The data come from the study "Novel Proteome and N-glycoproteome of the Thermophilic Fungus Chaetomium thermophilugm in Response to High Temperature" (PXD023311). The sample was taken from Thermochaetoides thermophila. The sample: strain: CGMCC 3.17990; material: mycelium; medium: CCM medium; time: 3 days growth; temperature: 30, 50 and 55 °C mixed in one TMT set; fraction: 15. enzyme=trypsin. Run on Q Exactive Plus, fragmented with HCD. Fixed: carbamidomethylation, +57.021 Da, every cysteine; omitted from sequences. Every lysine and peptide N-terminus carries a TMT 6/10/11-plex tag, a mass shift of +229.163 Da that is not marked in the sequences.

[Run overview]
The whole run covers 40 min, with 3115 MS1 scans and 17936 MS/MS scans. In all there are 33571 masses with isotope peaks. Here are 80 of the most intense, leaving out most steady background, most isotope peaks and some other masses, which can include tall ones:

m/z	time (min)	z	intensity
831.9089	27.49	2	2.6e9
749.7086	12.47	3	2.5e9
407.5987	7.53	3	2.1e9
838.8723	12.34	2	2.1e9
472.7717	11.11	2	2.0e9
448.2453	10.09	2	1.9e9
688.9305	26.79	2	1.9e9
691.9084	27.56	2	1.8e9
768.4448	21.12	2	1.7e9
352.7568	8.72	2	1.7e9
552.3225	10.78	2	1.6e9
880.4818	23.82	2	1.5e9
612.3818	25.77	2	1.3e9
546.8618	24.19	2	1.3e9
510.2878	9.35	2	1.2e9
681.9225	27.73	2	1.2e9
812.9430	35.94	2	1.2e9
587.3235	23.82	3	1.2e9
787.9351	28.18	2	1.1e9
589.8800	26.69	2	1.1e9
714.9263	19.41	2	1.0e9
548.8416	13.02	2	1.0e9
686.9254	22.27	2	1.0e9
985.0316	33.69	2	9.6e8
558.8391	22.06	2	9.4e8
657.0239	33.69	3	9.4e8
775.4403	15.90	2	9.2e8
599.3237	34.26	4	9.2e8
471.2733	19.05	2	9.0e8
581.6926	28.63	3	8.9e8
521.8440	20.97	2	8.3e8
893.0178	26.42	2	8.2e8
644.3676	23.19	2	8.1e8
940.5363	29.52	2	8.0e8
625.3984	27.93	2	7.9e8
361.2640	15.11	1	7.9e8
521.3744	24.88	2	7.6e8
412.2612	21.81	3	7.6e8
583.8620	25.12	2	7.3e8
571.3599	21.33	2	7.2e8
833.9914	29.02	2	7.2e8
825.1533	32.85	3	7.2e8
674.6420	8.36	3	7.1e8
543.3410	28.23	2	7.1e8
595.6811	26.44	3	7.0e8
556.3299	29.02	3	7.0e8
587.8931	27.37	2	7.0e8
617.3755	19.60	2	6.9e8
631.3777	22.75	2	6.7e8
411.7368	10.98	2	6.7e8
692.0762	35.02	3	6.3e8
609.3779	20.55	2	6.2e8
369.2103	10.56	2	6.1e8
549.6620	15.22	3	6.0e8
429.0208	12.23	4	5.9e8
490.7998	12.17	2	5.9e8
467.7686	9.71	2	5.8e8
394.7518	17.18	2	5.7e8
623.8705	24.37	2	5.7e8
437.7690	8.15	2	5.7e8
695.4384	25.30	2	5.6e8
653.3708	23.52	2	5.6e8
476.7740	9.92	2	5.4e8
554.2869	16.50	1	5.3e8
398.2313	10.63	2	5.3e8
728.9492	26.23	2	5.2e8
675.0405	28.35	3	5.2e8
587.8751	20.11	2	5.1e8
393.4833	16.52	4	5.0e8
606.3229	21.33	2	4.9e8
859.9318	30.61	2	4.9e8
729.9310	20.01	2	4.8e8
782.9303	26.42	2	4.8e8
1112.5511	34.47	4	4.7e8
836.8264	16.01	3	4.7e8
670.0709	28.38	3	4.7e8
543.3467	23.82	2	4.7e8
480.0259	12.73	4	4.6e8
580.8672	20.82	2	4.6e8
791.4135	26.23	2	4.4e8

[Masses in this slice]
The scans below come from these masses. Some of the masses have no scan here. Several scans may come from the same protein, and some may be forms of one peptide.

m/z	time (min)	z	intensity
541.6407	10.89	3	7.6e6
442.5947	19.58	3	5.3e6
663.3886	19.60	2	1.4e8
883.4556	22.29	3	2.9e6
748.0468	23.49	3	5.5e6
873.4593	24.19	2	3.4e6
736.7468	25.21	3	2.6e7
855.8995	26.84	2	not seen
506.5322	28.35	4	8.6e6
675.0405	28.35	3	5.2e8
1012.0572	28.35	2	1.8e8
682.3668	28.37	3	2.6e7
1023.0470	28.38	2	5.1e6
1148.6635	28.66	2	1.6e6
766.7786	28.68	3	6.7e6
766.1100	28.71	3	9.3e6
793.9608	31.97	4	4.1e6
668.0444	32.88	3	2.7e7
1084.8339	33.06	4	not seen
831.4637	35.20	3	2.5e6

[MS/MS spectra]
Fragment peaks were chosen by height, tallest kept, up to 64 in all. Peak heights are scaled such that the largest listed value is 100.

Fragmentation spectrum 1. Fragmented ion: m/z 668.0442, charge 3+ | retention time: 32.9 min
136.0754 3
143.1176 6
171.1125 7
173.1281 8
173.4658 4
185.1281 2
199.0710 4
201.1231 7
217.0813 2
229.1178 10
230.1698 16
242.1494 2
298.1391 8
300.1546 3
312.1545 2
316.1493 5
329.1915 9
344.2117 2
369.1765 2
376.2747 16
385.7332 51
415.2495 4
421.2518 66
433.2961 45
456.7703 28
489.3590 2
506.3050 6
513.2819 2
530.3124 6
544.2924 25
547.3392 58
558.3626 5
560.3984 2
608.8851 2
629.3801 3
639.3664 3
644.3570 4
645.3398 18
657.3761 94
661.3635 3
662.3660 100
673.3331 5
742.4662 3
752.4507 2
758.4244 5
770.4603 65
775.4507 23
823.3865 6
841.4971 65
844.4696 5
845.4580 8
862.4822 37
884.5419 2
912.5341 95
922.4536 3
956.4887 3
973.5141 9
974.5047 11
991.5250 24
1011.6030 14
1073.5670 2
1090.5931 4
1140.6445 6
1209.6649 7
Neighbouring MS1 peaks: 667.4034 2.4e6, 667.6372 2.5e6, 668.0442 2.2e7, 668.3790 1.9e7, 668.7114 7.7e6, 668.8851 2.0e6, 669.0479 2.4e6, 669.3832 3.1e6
Candidate: NAELLAAVESLDNGK
Match probability: 0.99
Annotated peaks:
376.27	y1 +K
433.30	y2 +G
547.34	y3 +N
662.37	y4 +D
775.45	y5 +L
862.48	y6 +S
991.53	y7 +E
1090.59	y8 +V
344.21	b1 +N
415.25	b2 +A
544.29	b3 +E
657.38	b4 +L
770.46	b5 +L
841.50	b6 +A
912.53	b7 +A
1011.60	b8 +V
1140.64	b9 +E
530.31	y3-NH3
644.36	y4-H2O
645.34	y4-NH3
758.42	y5-NH3
844.47	y6-H2O
845.46	y6-NH3
973.51	y7-H2O
974.50	y7-NH3
1073.57	y8-NH3
639.37	b4-H2O
752.45	b5-H2O
1209.66	b10-H2O
629.38	a4
742.47	a5
884.54	a7
143.12	internal AV-CO
171.11	internal AV
173.13	internal SL-CO
185.13	internal LA
199.07	internal ES-H2O
201.12	internal SL
217.08	internal ES
229.12	internal VE
242.15	internal AAV
298.14	internal VES-H2O
300.15	internal AVE
316.15	internal VES
230.17	intact tag

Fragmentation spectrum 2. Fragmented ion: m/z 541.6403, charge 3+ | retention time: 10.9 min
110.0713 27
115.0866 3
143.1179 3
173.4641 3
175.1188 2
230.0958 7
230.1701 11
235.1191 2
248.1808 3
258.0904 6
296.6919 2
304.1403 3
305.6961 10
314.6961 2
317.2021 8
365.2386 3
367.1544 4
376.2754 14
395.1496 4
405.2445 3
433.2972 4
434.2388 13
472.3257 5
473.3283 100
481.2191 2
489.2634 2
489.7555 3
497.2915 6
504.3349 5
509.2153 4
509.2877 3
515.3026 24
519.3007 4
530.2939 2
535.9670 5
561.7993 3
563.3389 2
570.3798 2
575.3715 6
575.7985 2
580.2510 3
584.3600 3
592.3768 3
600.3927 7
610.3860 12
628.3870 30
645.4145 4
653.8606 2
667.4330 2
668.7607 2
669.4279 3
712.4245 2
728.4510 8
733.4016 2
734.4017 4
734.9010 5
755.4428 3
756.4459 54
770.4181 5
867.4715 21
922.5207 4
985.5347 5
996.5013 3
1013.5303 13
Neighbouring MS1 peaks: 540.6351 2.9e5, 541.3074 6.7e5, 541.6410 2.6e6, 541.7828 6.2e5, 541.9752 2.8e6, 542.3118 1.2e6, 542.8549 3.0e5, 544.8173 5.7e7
Candidate: SPTLQPCHPK
Match probability: 0.99
Annotated peaks:
376.28	y1 +K
473.33	y2 +P
610.39	y3 +H
305.70	y3^2+
770.42	y4 +C
867.47	y5 +P
434.24	y5^2+
653.86	y9^2+
317.20	b1 +S
515.30	b3 +PT
628.39	b4 +L
756.45	b5 +Q
1013.53	b7 +PC
575.80	b8^2+ +H
592.38	y3-H2O
489.76	y6-NH3^2+
497.29	b3-H2O
996.50	b7-NH3
600.39	a4
728.45	a5
985.53	a7
535.97	prec-NH3^3+
230.10	internal PC-CO
235.12	internal HP
258.09	internal PC
395.15	internal PCH
110.07	imm(H)
230.17	intact tag

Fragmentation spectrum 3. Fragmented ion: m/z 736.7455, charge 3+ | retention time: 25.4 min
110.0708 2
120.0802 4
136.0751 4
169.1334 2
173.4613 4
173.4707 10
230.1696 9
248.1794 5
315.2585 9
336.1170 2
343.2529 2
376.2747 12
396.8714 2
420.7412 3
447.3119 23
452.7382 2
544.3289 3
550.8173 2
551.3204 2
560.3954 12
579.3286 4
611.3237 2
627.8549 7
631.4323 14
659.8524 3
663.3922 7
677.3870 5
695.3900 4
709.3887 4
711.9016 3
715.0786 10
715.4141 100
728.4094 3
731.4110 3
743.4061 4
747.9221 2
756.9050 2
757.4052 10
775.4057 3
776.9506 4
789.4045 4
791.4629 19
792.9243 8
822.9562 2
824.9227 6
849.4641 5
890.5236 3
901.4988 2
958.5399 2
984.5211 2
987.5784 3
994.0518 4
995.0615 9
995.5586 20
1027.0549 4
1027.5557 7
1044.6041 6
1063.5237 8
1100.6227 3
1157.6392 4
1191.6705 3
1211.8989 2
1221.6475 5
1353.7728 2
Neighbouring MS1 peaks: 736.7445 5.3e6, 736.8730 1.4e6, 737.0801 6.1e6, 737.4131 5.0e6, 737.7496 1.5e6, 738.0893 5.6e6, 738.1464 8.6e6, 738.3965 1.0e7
Candidate: IM(ox)REEIFGPVCAIAK
Match probability: 0.99
Annotated peaks:
376.27	y1 +K
447.31	y2 +A
560.40	y3 +I
631.43	y4 +A
791.46	y5 +C
890.52	y6 +V
987.58	y7 +P
1044.60	y8 +G
1191.67	y9 +F
343.25	b1 +I
452.74	b5^2+
1221.65	b8 +IFG
611.32	b8^2+
659.85	b9^2+ +P
709.39	b10^2+ +V
789.40	b11^2+ +C
824.92	b12^2+ +A
1100.62	b7-CH4SO
1353.77	b10-CH4SO
315.26	a1
715.41	prec-CH4SO^3+
120.08	imm(F)
230.17	intact tag

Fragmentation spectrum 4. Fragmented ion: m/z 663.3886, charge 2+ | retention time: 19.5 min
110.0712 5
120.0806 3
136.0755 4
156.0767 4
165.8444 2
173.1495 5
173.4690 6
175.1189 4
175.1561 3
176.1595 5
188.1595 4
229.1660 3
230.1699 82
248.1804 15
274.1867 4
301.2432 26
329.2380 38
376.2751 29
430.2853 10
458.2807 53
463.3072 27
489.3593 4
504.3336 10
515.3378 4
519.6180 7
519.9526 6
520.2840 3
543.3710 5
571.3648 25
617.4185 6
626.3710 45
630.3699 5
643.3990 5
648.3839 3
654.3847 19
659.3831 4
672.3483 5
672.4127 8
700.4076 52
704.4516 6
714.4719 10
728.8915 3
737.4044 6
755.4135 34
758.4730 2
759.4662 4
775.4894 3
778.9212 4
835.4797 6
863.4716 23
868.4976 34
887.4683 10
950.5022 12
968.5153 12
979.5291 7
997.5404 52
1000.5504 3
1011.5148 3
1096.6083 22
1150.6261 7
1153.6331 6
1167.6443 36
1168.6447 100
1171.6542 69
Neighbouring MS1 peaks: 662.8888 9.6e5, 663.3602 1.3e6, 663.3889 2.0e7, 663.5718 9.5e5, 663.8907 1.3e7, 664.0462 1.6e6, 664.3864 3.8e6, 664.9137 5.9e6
Candidate: VELEYSK
Match probability: 0.99
Annotated peaks:
376.28	y1 +K
463.31	y2 +S
626.37	y3 +Y
755.41	y4 +E
868.50	y5 +L
997.54	y6 +E
329.24	b1 +V
458.28	b2 +E
571.36	b3 +L
700.41	b4 +E
863.47	b5 +Y
950.50	b6 +S
737.40	y4-H2O
979.53	y6-H2O
301.24	a1
430.29	a2
543.37	a3
672.41	a4
835.48	a5
654.38	prec-H2O^2+
136.08	imm(Y)
230.17	intact tag

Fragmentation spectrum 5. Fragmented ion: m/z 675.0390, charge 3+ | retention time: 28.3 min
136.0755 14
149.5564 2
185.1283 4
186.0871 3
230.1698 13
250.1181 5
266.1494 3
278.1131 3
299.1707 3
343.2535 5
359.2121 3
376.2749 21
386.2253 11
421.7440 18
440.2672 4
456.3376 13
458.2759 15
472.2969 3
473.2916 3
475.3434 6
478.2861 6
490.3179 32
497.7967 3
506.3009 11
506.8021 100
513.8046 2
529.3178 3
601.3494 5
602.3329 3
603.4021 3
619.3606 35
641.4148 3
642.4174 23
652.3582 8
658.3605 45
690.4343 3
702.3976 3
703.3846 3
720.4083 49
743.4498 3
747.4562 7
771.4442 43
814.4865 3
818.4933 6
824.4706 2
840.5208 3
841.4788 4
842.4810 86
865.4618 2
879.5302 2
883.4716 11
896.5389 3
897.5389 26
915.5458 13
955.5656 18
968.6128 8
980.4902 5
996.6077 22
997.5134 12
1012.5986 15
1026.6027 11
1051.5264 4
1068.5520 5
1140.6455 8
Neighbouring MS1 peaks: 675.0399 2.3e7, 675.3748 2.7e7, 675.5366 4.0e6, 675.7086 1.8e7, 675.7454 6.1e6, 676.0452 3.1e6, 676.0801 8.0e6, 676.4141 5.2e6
Candidate: ELGELALANYTENK
Match probability: 0.99
Annotated peaks:
376.27	y1 +K
490.32	y2 +N
619.36	y3 +E
720.41	y4 +T
883.47	y5 +Y
997.51	y6 +N
1068.55	y7 +A
359.21	b1 +E
472.30	b2 +L
529.32	b3 +G
658.36	b4 +E
771.44	b5 +L
842.48	b6 +A
955.57	b7 +L
1026.60	b8 +A
1140.65	b9 +N
473.29	y2-NH3
601.35	y3-H2O
602.33	y3-NH3
702.40	y4-H2O
703.38	y4-NH3
865.46	y5-H2O
980.49	y6-NH3
1051.53	y7-NH3
824.47	b6-H2O
743.45	a5
814.49	a6
185.13	internal LA
186.09	internal AN
250.12	internal NY-CO
278.11	internal NY
299.17	internal LAN
136.08	imm(Y)
230.17	intact tag

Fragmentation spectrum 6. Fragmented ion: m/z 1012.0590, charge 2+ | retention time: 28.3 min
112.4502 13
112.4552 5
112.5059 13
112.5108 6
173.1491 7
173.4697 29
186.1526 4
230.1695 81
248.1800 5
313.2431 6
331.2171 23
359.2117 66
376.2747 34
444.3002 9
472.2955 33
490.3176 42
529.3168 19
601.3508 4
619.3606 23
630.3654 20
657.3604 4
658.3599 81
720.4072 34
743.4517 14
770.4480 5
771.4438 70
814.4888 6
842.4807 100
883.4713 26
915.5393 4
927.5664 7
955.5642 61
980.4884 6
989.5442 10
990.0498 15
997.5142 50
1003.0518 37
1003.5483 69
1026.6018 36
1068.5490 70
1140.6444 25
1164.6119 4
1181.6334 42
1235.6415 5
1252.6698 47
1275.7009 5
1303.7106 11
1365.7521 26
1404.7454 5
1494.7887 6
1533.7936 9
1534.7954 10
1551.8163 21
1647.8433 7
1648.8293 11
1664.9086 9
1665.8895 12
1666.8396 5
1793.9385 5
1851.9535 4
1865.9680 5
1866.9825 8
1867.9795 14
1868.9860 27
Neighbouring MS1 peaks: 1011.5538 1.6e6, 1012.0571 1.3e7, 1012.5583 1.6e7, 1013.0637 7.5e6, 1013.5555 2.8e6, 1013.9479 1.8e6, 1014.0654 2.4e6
Same neutral mass as scan 5, in a different charge state and at about the same time. Recurring here: that scan's b9, y1, y2, y3, y4, y5, y6 and y7.
Candidate: ELGELALANYTENK
Match probability: 0.99
Annotated peaks:
376.27	y1 +K
490.32	y2 +N
619.36	y3 +E
720.41	y4 +T
883.47	y5 +Y
997.51	y6 +N
1068.55	y7 +A
1181.63	y8 +L
1252.67	y9 +A
1365.75	y10 +L
1494.79	y11 +E
1551.82	y12 +G
1664.91	y13 +L
359.21	b1 +E
472.30	b2 +L
529.32	b3 +G
658.36	b4 +E
771.44	b5 +L
842.48	b6 +A
955.56	b7 +L
1026.60	b8 +A
1140.64	b9 +N
1303.71	b10 +Y
1404.75	b11 +T
1533.79	b12 +E
1647.84	b13 +N
601.35	y3-H2O
980.49	y6-NH3
1164.61	y8-NH3
1235.64	y9-NH3
1534.80	y12-NH3
331.22	a1
444.30	a2
630.37	a4
743.45	a5
814.49	a6
927.57	a7
1003.05	prec-H2O^2+
1003.55	prec-NH3^2+
230.17	intact tag

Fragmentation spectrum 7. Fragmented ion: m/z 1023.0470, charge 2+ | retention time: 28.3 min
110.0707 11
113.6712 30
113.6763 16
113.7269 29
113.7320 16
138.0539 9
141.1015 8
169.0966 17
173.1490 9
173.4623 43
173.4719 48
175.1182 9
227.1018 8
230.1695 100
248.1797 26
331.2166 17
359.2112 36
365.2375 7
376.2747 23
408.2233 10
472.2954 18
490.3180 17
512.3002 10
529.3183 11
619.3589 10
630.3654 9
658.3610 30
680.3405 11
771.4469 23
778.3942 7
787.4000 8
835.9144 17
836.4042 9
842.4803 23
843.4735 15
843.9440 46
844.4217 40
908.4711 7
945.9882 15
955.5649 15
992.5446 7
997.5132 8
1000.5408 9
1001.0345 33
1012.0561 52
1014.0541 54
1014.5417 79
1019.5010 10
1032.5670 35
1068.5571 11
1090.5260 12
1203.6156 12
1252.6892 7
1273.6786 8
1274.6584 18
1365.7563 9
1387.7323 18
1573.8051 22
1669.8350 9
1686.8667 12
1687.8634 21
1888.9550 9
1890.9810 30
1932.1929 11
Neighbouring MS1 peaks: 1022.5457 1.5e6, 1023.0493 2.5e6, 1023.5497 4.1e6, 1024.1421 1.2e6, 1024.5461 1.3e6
Compared with scan 6, the neutral mass is about 21.98 Da heavier. Shared peaks include scan 6's b2, b3, b4, b5, b6, b7, y1 and y2. Moved by the same mass: that scan's b13 to 1669.84, y6 to 1019.50, y7 to 1090.53, y8 to 1203.62, y9 to 1274.66.
Candidate: ELGELALANYTENK with a sodium ion in place of a proton (+21.982 Da) (unlocalised)
Match probability: 0.90
Annotated peaks:
376.27	y1 +K
490.32	y2 +N
1019.50	y6
1090.53	y7 +A
1203.62	y8 +L
1274.66	y9 +A
1387.73	y10 +L
1573.81	y12 +GE
787.40	y12^2+
1686.87	y13 +L
843.94	y13^2+
359.21	b1 +E
472.30	b2 +L
529.32	b3 +G
658.36	b4 +E
771.45	b5 +L
842.48	b6 +A
955.56	b7 +L
1669.84	b13
778.39	y12-H2O^2+
331.22	a1
630.37	a4
1014.05	prec-H2O^2+
1014.54	prec-NH3^2+
230.17	intact tag
1687.86	y13 iso1

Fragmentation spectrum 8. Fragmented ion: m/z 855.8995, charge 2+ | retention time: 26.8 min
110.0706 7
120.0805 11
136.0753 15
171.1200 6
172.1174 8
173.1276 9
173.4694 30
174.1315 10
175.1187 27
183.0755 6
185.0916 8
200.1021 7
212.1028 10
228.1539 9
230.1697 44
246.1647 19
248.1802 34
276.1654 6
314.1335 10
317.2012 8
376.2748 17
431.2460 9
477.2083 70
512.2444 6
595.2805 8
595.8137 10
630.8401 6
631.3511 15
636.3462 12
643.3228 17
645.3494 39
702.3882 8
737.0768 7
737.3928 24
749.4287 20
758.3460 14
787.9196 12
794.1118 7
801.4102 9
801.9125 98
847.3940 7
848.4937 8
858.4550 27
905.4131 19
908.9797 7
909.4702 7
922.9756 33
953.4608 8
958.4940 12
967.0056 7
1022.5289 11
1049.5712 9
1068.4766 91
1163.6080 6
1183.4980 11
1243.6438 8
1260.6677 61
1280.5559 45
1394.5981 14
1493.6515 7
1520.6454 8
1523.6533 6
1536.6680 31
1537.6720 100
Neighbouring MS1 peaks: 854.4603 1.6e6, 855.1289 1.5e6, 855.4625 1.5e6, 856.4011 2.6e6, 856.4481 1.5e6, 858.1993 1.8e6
Candidate: SNPDYFYTW(diox)TR
Match probability: 0.90
Annotated peaks:
175.12	y1 +R
276.17	y2 +T
595.28	y4 +TW(diox)
758.35	y5 +Y
905.41	y6 +F
1068.48	y7 +Y
1183.50	y8 +D
1280.56	y9 +P
1394.60	y10 +N
317.20	b1 +S
431.25	b2 +N
643.32	b4 +PD
953.46	b6 +YF
1536.67	b10
477.21	y3-NH3
847.39	prec-NH3^2+
120.08	imm(F)
136.08	imm(Y)
230.17	intact tag

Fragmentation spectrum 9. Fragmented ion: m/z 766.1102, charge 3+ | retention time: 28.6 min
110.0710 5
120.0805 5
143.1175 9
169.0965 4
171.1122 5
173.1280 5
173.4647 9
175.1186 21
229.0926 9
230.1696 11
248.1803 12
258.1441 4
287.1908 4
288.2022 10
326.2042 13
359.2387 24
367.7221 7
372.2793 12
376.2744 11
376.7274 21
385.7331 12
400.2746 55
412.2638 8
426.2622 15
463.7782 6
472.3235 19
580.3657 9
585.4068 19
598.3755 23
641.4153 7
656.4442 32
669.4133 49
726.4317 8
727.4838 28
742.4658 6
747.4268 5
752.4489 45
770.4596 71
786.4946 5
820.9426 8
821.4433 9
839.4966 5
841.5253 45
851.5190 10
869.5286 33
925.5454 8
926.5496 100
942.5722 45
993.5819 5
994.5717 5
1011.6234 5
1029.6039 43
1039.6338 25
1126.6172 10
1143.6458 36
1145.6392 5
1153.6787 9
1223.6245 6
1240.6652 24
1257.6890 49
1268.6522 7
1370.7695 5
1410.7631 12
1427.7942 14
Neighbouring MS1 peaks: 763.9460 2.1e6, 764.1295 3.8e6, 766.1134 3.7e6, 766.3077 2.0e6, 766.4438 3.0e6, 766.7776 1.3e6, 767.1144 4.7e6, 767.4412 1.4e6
Candidate: GIPTATVGINNSTNAALLAIR
Match probability: 0.99
Annotated peaks:
175.12	y1 +R
288.20	y2 +I
359.24	y3 +A
472.32	y4 +L
585.41	y5 +L
656.44	y6 +A
727.48	y7 +A
841.53	y8 +N
942.57	y9 +T
1029.60	y10 +S
1143.65	y11 +N
1257.69	y12 +N
1370.77	y13 +I
1427.79	y14 +G
287.19	b1 +G
400.27	b2 +I
598.38	b4 +PT
669.41	b5 +A
770.46	b6 +T
869.53	b7 +V
926.55	b8 +G
1039.63	b9 +I
1153.68	b10 +N
925.55	y9-NH3
1126.62	y11-NH3
1240.67	y12-NH3
1410.76	y14-NH3
580.37	b4-H2O
752.45	b6-H2O
851.52	b7-H2O
372.28	a2
641.42	a5
742.47	a6
143.12	internal GI-CO
171.11	internal GI
229.09	internal NN
258.14	internal TVG
230.17	intact tag

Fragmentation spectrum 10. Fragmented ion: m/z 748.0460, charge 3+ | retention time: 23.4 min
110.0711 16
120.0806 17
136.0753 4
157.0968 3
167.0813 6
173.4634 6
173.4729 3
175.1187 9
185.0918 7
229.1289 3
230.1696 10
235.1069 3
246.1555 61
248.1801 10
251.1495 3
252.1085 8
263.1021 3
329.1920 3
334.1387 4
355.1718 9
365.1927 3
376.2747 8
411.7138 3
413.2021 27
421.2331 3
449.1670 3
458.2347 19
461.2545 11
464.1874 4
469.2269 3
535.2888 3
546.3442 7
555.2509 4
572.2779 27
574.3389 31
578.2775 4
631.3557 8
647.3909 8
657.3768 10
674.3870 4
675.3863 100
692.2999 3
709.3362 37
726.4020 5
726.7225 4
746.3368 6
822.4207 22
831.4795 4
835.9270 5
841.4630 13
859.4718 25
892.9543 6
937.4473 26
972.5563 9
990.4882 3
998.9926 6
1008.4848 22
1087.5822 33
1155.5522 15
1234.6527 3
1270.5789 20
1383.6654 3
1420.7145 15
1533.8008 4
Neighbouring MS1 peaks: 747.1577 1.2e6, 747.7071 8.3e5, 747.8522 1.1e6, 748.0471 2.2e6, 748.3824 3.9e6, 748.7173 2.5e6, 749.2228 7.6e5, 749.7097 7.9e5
Candidate: GSSLTPSIDFADIHNPDAR
Match probability: 0.99
Annotated peaks:
175.12	y1 +R
246.16	y2 +A
458.23	y4 +PD
572.28	y5 +N
709.34	y6 +H
355.17	y6^2+
822.42	y7 +I
411.71	y7^2+
937.45	y8 +D
469.23	y8^2+
1008.48	y9 +A
1155.55	y10 +F
578.28	y10^2+
1270.58	y11 +D
1383.67	y12 +I
461.25	b3 +GSS
574.34	b4 +L
675.39	b5 +T
859.47	b7 +PS
972.56	b8 +I
1087.58	b9 +D
1234.65	b10 +F
1420.71	b12 +AD
1533.80	b13 +I
835.93	b14^2+ +H
892.95	b15^2+ +N
998.99	b17^2+ +PD
229.13	y2-NH3
555.25	y5-NH3
657.38	b5-H2O
841.46	b7-H2O
546.34	a4
647.39	a5
831.48	a7
157.10	internal PS-CO
167.08	internal PS-H2O
185.09	internal PS
235.11	internal DF-CO
251.15	internal IH
252.11	internal HN
263.10	internal DF
334.14	internal DFA
365.19	internal IHN
413.20	internal PSID
449.17	internal DFAD
464.19	internal HNPD
110.07	imm(H)
120.08	imm(F)
230.17	intact tag

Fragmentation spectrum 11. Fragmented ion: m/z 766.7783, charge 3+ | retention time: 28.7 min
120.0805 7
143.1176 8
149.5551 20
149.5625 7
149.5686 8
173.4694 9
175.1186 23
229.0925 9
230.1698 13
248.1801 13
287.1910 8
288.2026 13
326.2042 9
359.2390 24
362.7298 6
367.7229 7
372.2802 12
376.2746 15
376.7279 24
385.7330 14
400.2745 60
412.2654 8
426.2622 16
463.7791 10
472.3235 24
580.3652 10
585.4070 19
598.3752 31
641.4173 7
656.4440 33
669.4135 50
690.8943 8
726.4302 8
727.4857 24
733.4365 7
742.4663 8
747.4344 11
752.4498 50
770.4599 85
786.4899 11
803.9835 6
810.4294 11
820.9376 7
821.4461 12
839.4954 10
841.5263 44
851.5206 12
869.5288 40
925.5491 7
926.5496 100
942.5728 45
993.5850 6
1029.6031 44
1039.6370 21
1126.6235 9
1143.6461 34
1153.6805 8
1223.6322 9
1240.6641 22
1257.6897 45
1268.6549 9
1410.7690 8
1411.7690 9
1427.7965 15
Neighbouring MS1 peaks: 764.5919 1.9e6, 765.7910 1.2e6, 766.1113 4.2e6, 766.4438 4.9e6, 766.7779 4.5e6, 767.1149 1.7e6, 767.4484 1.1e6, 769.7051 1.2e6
Candidate: GIPTATVGINNSTNAALLAIR selected as M+2
Match probability: 0.99
Annotated peaks:
175.12	y1 +R
288.20	y2 +I
359.24	y3 +A
472.32	y4 +L
585.41	y5 +L
656.44	y6 +A
727.49	y7 +A
841.53	y8 +N
942.57	y9 +T
1029.60	y10 +S
1143.65	y11 +N
1257.69	y12 +N
1427.80	y14 +GI
287.19	b1 +G
400.27	b2 +I
598.38	b4 +PT
669.41	b5 +A
770.46	b6 +T
869.53	b7 +V
926.55	b8 +G
1039.64	b9 +I
1153.68	b10 +N
925.55	y9-NH3
1126.62	y11-NH3
1240.66	y12-NH3
1410.77	y14-NH3
580.37	b4-H2O
752.45	b6-H2O
851.52	b7-H2O
372.28	a2
641.42	a5
742.47	a6
229.09	internal NN
230.17	intact tag
1411.77	y14-NH3 iso1

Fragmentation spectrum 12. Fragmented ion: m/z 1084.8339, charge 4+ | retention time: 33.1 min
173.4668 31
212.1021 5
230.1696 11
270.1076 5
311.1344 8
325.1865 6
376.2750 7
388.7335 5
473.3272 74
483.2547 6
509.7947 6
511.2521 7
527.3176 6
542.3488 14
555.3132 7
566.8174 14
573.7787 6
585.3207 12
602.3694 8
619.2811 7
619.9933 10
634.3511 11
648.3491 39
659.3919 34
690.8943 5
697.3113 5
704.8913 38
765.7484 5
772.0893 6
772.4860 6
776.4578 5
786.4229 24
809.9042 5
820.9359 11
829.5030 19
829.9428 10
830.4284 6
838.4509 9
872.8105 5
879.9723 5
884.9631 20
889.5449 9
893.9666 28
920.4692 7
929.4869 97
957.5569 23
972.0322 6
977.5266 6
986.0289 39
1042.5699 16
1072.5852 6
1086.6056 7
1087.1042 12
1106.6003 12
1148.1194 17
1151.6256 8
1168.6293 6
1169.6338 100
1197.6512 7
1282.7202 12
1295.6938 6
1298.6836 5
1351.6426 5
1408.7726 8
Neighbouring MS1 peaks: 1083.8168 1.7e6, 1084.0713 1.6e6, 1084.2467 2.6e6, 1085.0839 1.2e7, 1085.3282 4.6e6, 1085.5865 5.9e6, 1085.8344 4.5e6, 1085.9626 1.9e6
Candidate: ALQPHIENYIYSQAILQTVSNPSGSLLPN(deam)GAGLGEPK
Match probability: 0.90
Annotated peaks:
376.28	y1 +K
473.33	y2 +P
602.37	y3 +E
659.39	y4 +G
829.50	y6 +GL
957.56	y8 +GA
1072.59	y9 +N(deam)
1169.63	y10 +P
585.32	y10^2+
1282.72	y11 +L
542.35	b3 +ALQ
776.46	b5 +PH
388.73	b5^2+
889.54	b6 +I
509.79	b7^2+ +E
566.82	b8^2+ +N
1295.69	b9 +Y
648.35	b9^2+
1408.77	b10 +I
704.89	b10^2+
786.42	b11^2+ +Y
829.94	b12^2+ +S
893.97	b13^2+ +Q
929.49	b14^2+ +A
986.03	b15^2+ +I
1042.57	b16^2+ +L
1106.60	b17^2+ +Q
1151.63	y10-H2O
820.94	b12-H2O^2+
884.96	b13-H2O^2+
1148.12	b18-H2O^2+
1197.65	b19-H2O^2+
1298.68	b21-NH3^2+
212.10	internal NP
270.11	internal PN(deam)G
511.25	internal PN(deam)GAGL
555.31	internal PSGSLL
230.17	intact tag

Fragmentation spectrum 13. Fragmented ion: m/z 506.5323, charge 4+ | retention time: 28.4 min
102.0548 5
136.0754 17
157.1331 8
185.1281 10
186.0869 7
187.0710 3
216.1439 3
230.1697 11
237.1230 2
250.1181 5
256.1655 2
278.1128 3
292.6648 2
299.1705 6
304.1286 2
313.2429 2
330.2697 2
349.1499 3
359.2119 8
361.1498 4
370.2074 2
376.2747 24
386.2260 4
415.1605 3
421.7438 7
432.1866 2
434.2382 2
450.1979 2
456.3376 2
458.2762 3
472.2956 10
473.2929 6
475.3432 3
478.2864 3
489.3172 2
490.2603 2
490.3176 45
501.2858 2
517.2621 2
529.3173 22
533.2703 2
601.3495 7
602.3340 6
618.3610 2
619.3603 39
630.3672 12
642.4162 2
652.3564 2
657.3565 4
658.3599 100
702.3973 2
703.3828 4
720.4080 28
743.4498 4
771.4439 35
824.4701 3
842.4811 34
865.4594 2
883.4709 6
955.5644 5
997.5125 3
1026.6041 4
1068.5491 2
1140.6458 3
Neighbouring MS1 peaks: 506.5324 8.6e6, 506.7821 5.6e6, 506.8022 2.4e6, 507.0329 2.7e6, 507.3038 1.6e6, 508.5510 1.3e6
The same neutral mass as scan 6, at another charge and at about the same time. Recurring here: that scan's b9, y1, y2, y3, y4, y5, y6 and y7.
Candidate: ELGELALANYTENK
Match probability: 0.99
Annotated peaks:
376.27	y1 +K
490.32	y2 +N
619.36	y3 +E
720.41	y4 +T
883.47	y5 +Y
997.51	y6 +N
1068.55	y7 +A
359.21	b1 +E
472.30	b2 +L
529.32	b3 +G
658.36	b4 +E
771.44	b5 +L
842.48	b6 +A
955.56	b7 +L
1026.60	b8 +A
1140.65	b9 +N
473.29	y2-NH3
601.35	y3-H2O
602.33	y3-NH3
702.40	y4-H2O
703.38	y4-NH3
865.46	y5-H2O
490.26	y6-H2O^2+
824.47	b6-H2O
630.37	a4
743.45	a5
157.13	internal LA-CO
185.13	internal LA
186.09	internal AN
187.07	internal GE
250.12	internal NY-CO
256.17	internal ALA
278.11	internal NY
299.17	internal LAN
349.15	internal ANY
370.21	internal ALAN
450.20	internal ANYT
102.05	imm(E)
136.08	imm(Y)
230.17	intact tag

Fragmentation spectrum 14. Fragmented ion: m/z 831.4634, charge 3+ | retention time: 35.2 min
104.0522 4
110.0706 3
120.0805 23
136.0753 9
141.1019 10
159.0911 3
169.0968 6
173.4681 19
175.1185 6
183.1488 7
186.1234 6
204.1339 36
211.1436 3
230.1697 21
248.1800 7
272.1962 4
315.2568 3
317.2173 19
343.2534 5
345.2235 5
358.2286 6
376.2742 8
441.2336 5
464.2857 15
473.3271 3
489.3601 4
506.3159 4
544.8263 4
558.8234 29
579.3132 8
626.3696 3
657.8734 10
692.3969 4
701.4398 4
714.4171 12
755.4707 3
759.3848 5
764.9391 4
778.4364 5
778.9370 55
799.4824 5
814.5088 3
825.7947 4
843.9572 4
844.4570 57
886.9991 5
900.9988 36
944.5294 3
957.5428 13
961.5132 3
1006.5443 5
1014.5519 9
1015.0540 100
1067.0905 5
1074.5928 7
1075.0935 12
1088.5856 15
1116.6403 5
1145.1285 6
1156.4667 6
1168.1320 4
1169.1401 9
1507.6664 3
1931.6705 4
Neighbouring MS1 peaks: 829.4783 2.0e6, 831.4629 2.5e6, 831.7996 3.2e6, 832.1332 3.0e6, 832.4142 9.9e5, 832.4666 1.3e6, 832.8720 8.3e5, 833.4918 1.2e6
Candidate: unidentified

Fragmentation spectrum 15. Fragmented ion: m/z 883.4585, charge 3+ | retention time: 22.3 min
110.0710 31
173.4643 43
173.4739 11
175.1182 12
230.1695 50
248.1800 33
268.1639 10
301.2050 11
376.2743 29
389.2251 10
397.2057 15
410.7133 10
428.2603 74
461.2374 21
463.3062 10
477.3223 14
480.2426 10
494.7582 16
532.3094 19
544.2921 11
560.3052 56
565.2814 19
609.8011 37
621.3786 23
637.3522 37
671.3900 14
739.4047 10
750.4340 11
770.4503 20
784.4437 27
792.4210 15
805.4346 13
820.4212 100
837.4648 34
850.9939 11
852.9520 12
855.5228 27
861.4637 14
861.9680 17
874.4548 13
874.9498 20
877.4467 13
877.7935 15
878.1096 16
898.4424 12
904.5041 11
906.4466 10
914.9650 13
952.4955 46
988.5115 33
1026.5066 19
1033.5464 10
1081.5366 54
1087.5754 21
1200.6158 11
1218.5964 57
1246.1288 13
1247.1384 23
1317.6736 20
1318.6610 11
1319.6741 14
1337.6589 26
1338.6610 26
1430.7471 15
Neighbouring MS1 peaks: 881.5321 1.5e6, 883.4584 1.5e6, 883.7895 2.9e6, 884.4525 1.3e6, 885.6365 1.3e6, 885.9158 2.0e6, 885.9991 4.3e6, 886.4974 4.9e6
Candidate: ACVPYPAVETIHEDSICTK
Match probability: 0.90
Annotated peaks:
376.27	y1 +K
477.32	y2 +T
637.35	y3 +C
750.43	y4 +I
837.46	y5 +S
952.50	y6 +D
1081.54	y7 +E
1218.60	y8 +H
609.80	y8^2+
914.97	y14^2+
301.21	b1 +A
461.24	b2 +C
560.31	b3 +V
820.42	b5 +PY
988.51	b7 +PA
1087.58	b8 +V
1317.67	b10 +ET
1430.75	b11 +I
906.45	b14^2+ +HED
532.31	a3
792.42	a5
877.45	prec-H2O^3+
268.16	internal PAV
397.21	internal PAVE
110.07	imm(H)
230.17	intact tag

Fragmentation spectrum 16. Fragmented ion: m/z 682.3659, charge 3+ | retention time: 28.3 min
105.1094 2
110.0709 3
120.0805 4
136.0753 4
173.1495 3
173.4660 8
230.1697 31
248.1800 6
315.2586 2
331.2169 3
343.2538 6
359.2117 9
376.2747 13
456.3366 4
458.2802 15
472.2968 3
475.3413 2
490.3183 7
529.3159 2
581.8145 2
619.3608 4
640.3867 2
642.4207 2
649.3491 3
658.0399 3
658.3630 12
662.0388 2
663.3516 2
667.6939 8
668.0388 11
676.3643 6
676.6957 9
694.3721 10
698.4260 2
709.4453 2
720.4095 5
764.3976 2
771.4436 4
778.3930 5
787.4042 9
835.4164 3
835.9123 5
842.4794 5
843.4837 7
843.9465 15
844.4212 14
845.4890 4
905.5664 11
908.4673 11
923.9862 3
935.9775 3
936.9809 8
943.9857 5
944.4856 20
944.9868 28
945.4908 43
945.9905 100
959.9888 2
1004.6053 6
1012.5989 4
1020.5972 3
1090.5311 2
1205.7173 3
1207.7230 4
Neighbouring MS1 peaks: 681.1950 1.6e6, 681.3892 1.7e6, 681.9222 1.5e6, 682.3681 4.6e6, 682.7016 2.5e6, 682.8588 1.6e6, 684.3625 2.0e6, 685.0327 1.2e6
Same neutral mass and time as scan 7, whose b3, b4, b5, b6, y2, y7, y12^2+ and y13^2+ are here too. So this is probably the same peptide, although on its own this scan gives no match.
Candidate: no confident match

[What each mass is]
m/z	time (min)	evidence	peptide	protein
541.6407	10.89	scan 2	SPTLQPCHPK	Glucoamylase (G0S3E5)
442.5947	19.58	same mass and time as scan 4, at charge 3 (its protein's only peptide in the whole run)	VELEYSK	Guanylate kinase (G0S705) (rests on one peptide)
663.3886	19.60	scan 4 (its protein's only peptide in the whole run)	VELEYSK	Guanylate kinase (G0S705) (rests on one peptide)
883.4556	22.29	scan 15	ACVPYPAVETIHEDSICTK	Phosphoribosylaminoimidazole carboxylase (G0SBU5)
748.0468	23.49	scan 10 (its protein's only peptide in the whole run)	GSSLTPSIDFADIHNPDAR	Uncharacterized protein (G0S3C6) (rests on one peptide)
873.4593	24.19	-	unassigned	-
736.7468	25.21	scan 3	IM(ox)REEIFGPVCAIAK	aldehyde dehydrogenase (NAD(+)) (G0RYG1)
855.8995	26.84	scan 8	SNPDYFYTW(diox)TR	Glucoamylase (G0S3E5)
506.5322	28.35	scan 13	ELGELALANYTENK	aldehyde dehydrogenase (NAD(+)) (G0RYG1)
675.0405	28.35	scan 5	ELGELALANYTENK	aldehyde dehydrogenase (NAD(+)) (G0RYG1)
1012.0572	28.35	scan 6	ELGELALANYTENK	aldehyde dehydrogenase (NAD(+)) (G0RYG1)
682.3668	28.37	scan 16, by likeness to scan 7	ELGELALANYTENK with a sodium ion in place of a proton (+21.982 Da); the site is not settled	aldehyde dehydrogenase (NAD(+)) (G0RYG1)
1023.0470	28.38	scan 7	ELGELALANYTENK plus a sodium ion in place of a proton (+21.982 Da), site not determined	aldehyde dehydrogenase (NAD(+)) (G0RYG1)
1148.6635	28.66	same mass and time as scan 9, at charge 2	GIPTATVGINNSTNAALLAIR	Phosphoribosylaminoimidazole carboxylase (G0SBU5)
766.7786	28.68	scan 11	GIPTATVGINNSTNAALLAIR selected as M+2	Phosphoribosylaminoimidazole carboxylase (G0SBU5)
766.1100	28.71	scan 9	GIPTATVGINNSTNAALLAIR	Phosphoribosylaminoimidazole carboxylase (G0SBU5)
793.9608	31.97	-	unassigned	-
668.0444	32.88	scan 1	NAELLAAVESLDNGK	aldehyde dehydrogenase (NAD(+)) (G0RYG1)
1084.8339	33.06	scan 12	ALQPHIENYIYSQAILQTVSNPSGSLLPN(deam)GAGLGEPK	Glucoamylase (G0S3E5)
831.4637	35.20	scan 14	unassigned	-

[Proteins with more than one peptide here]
- Scans 1, 3, 5, 6, 7 and 13: 3 peptides of aldehyde dehydrogenase (NAD(+)) (CTHT_0006570, G0RYG1, Chaetomium thermophilum). These scans cover residues 189-203, 485-499 and 566-579 of its 590 residues.
- Scans 2, 8 and 12: 3 peptides of Glucoamylase (CTHT_0020730, G0S3E5, Chaetomium thermophilum). These scans cover residues 101-111, 130-166 and 328-337 of its 663 residues.
- Scans 9, 11 and 15: 2 peptides of Phosphoribosylaminoimidazole carboxylase (CTHT_0054820, G0SBU5, Chaetomium thermophilum). These scans cover residues 223-241 and 547-567 of its 614 residues.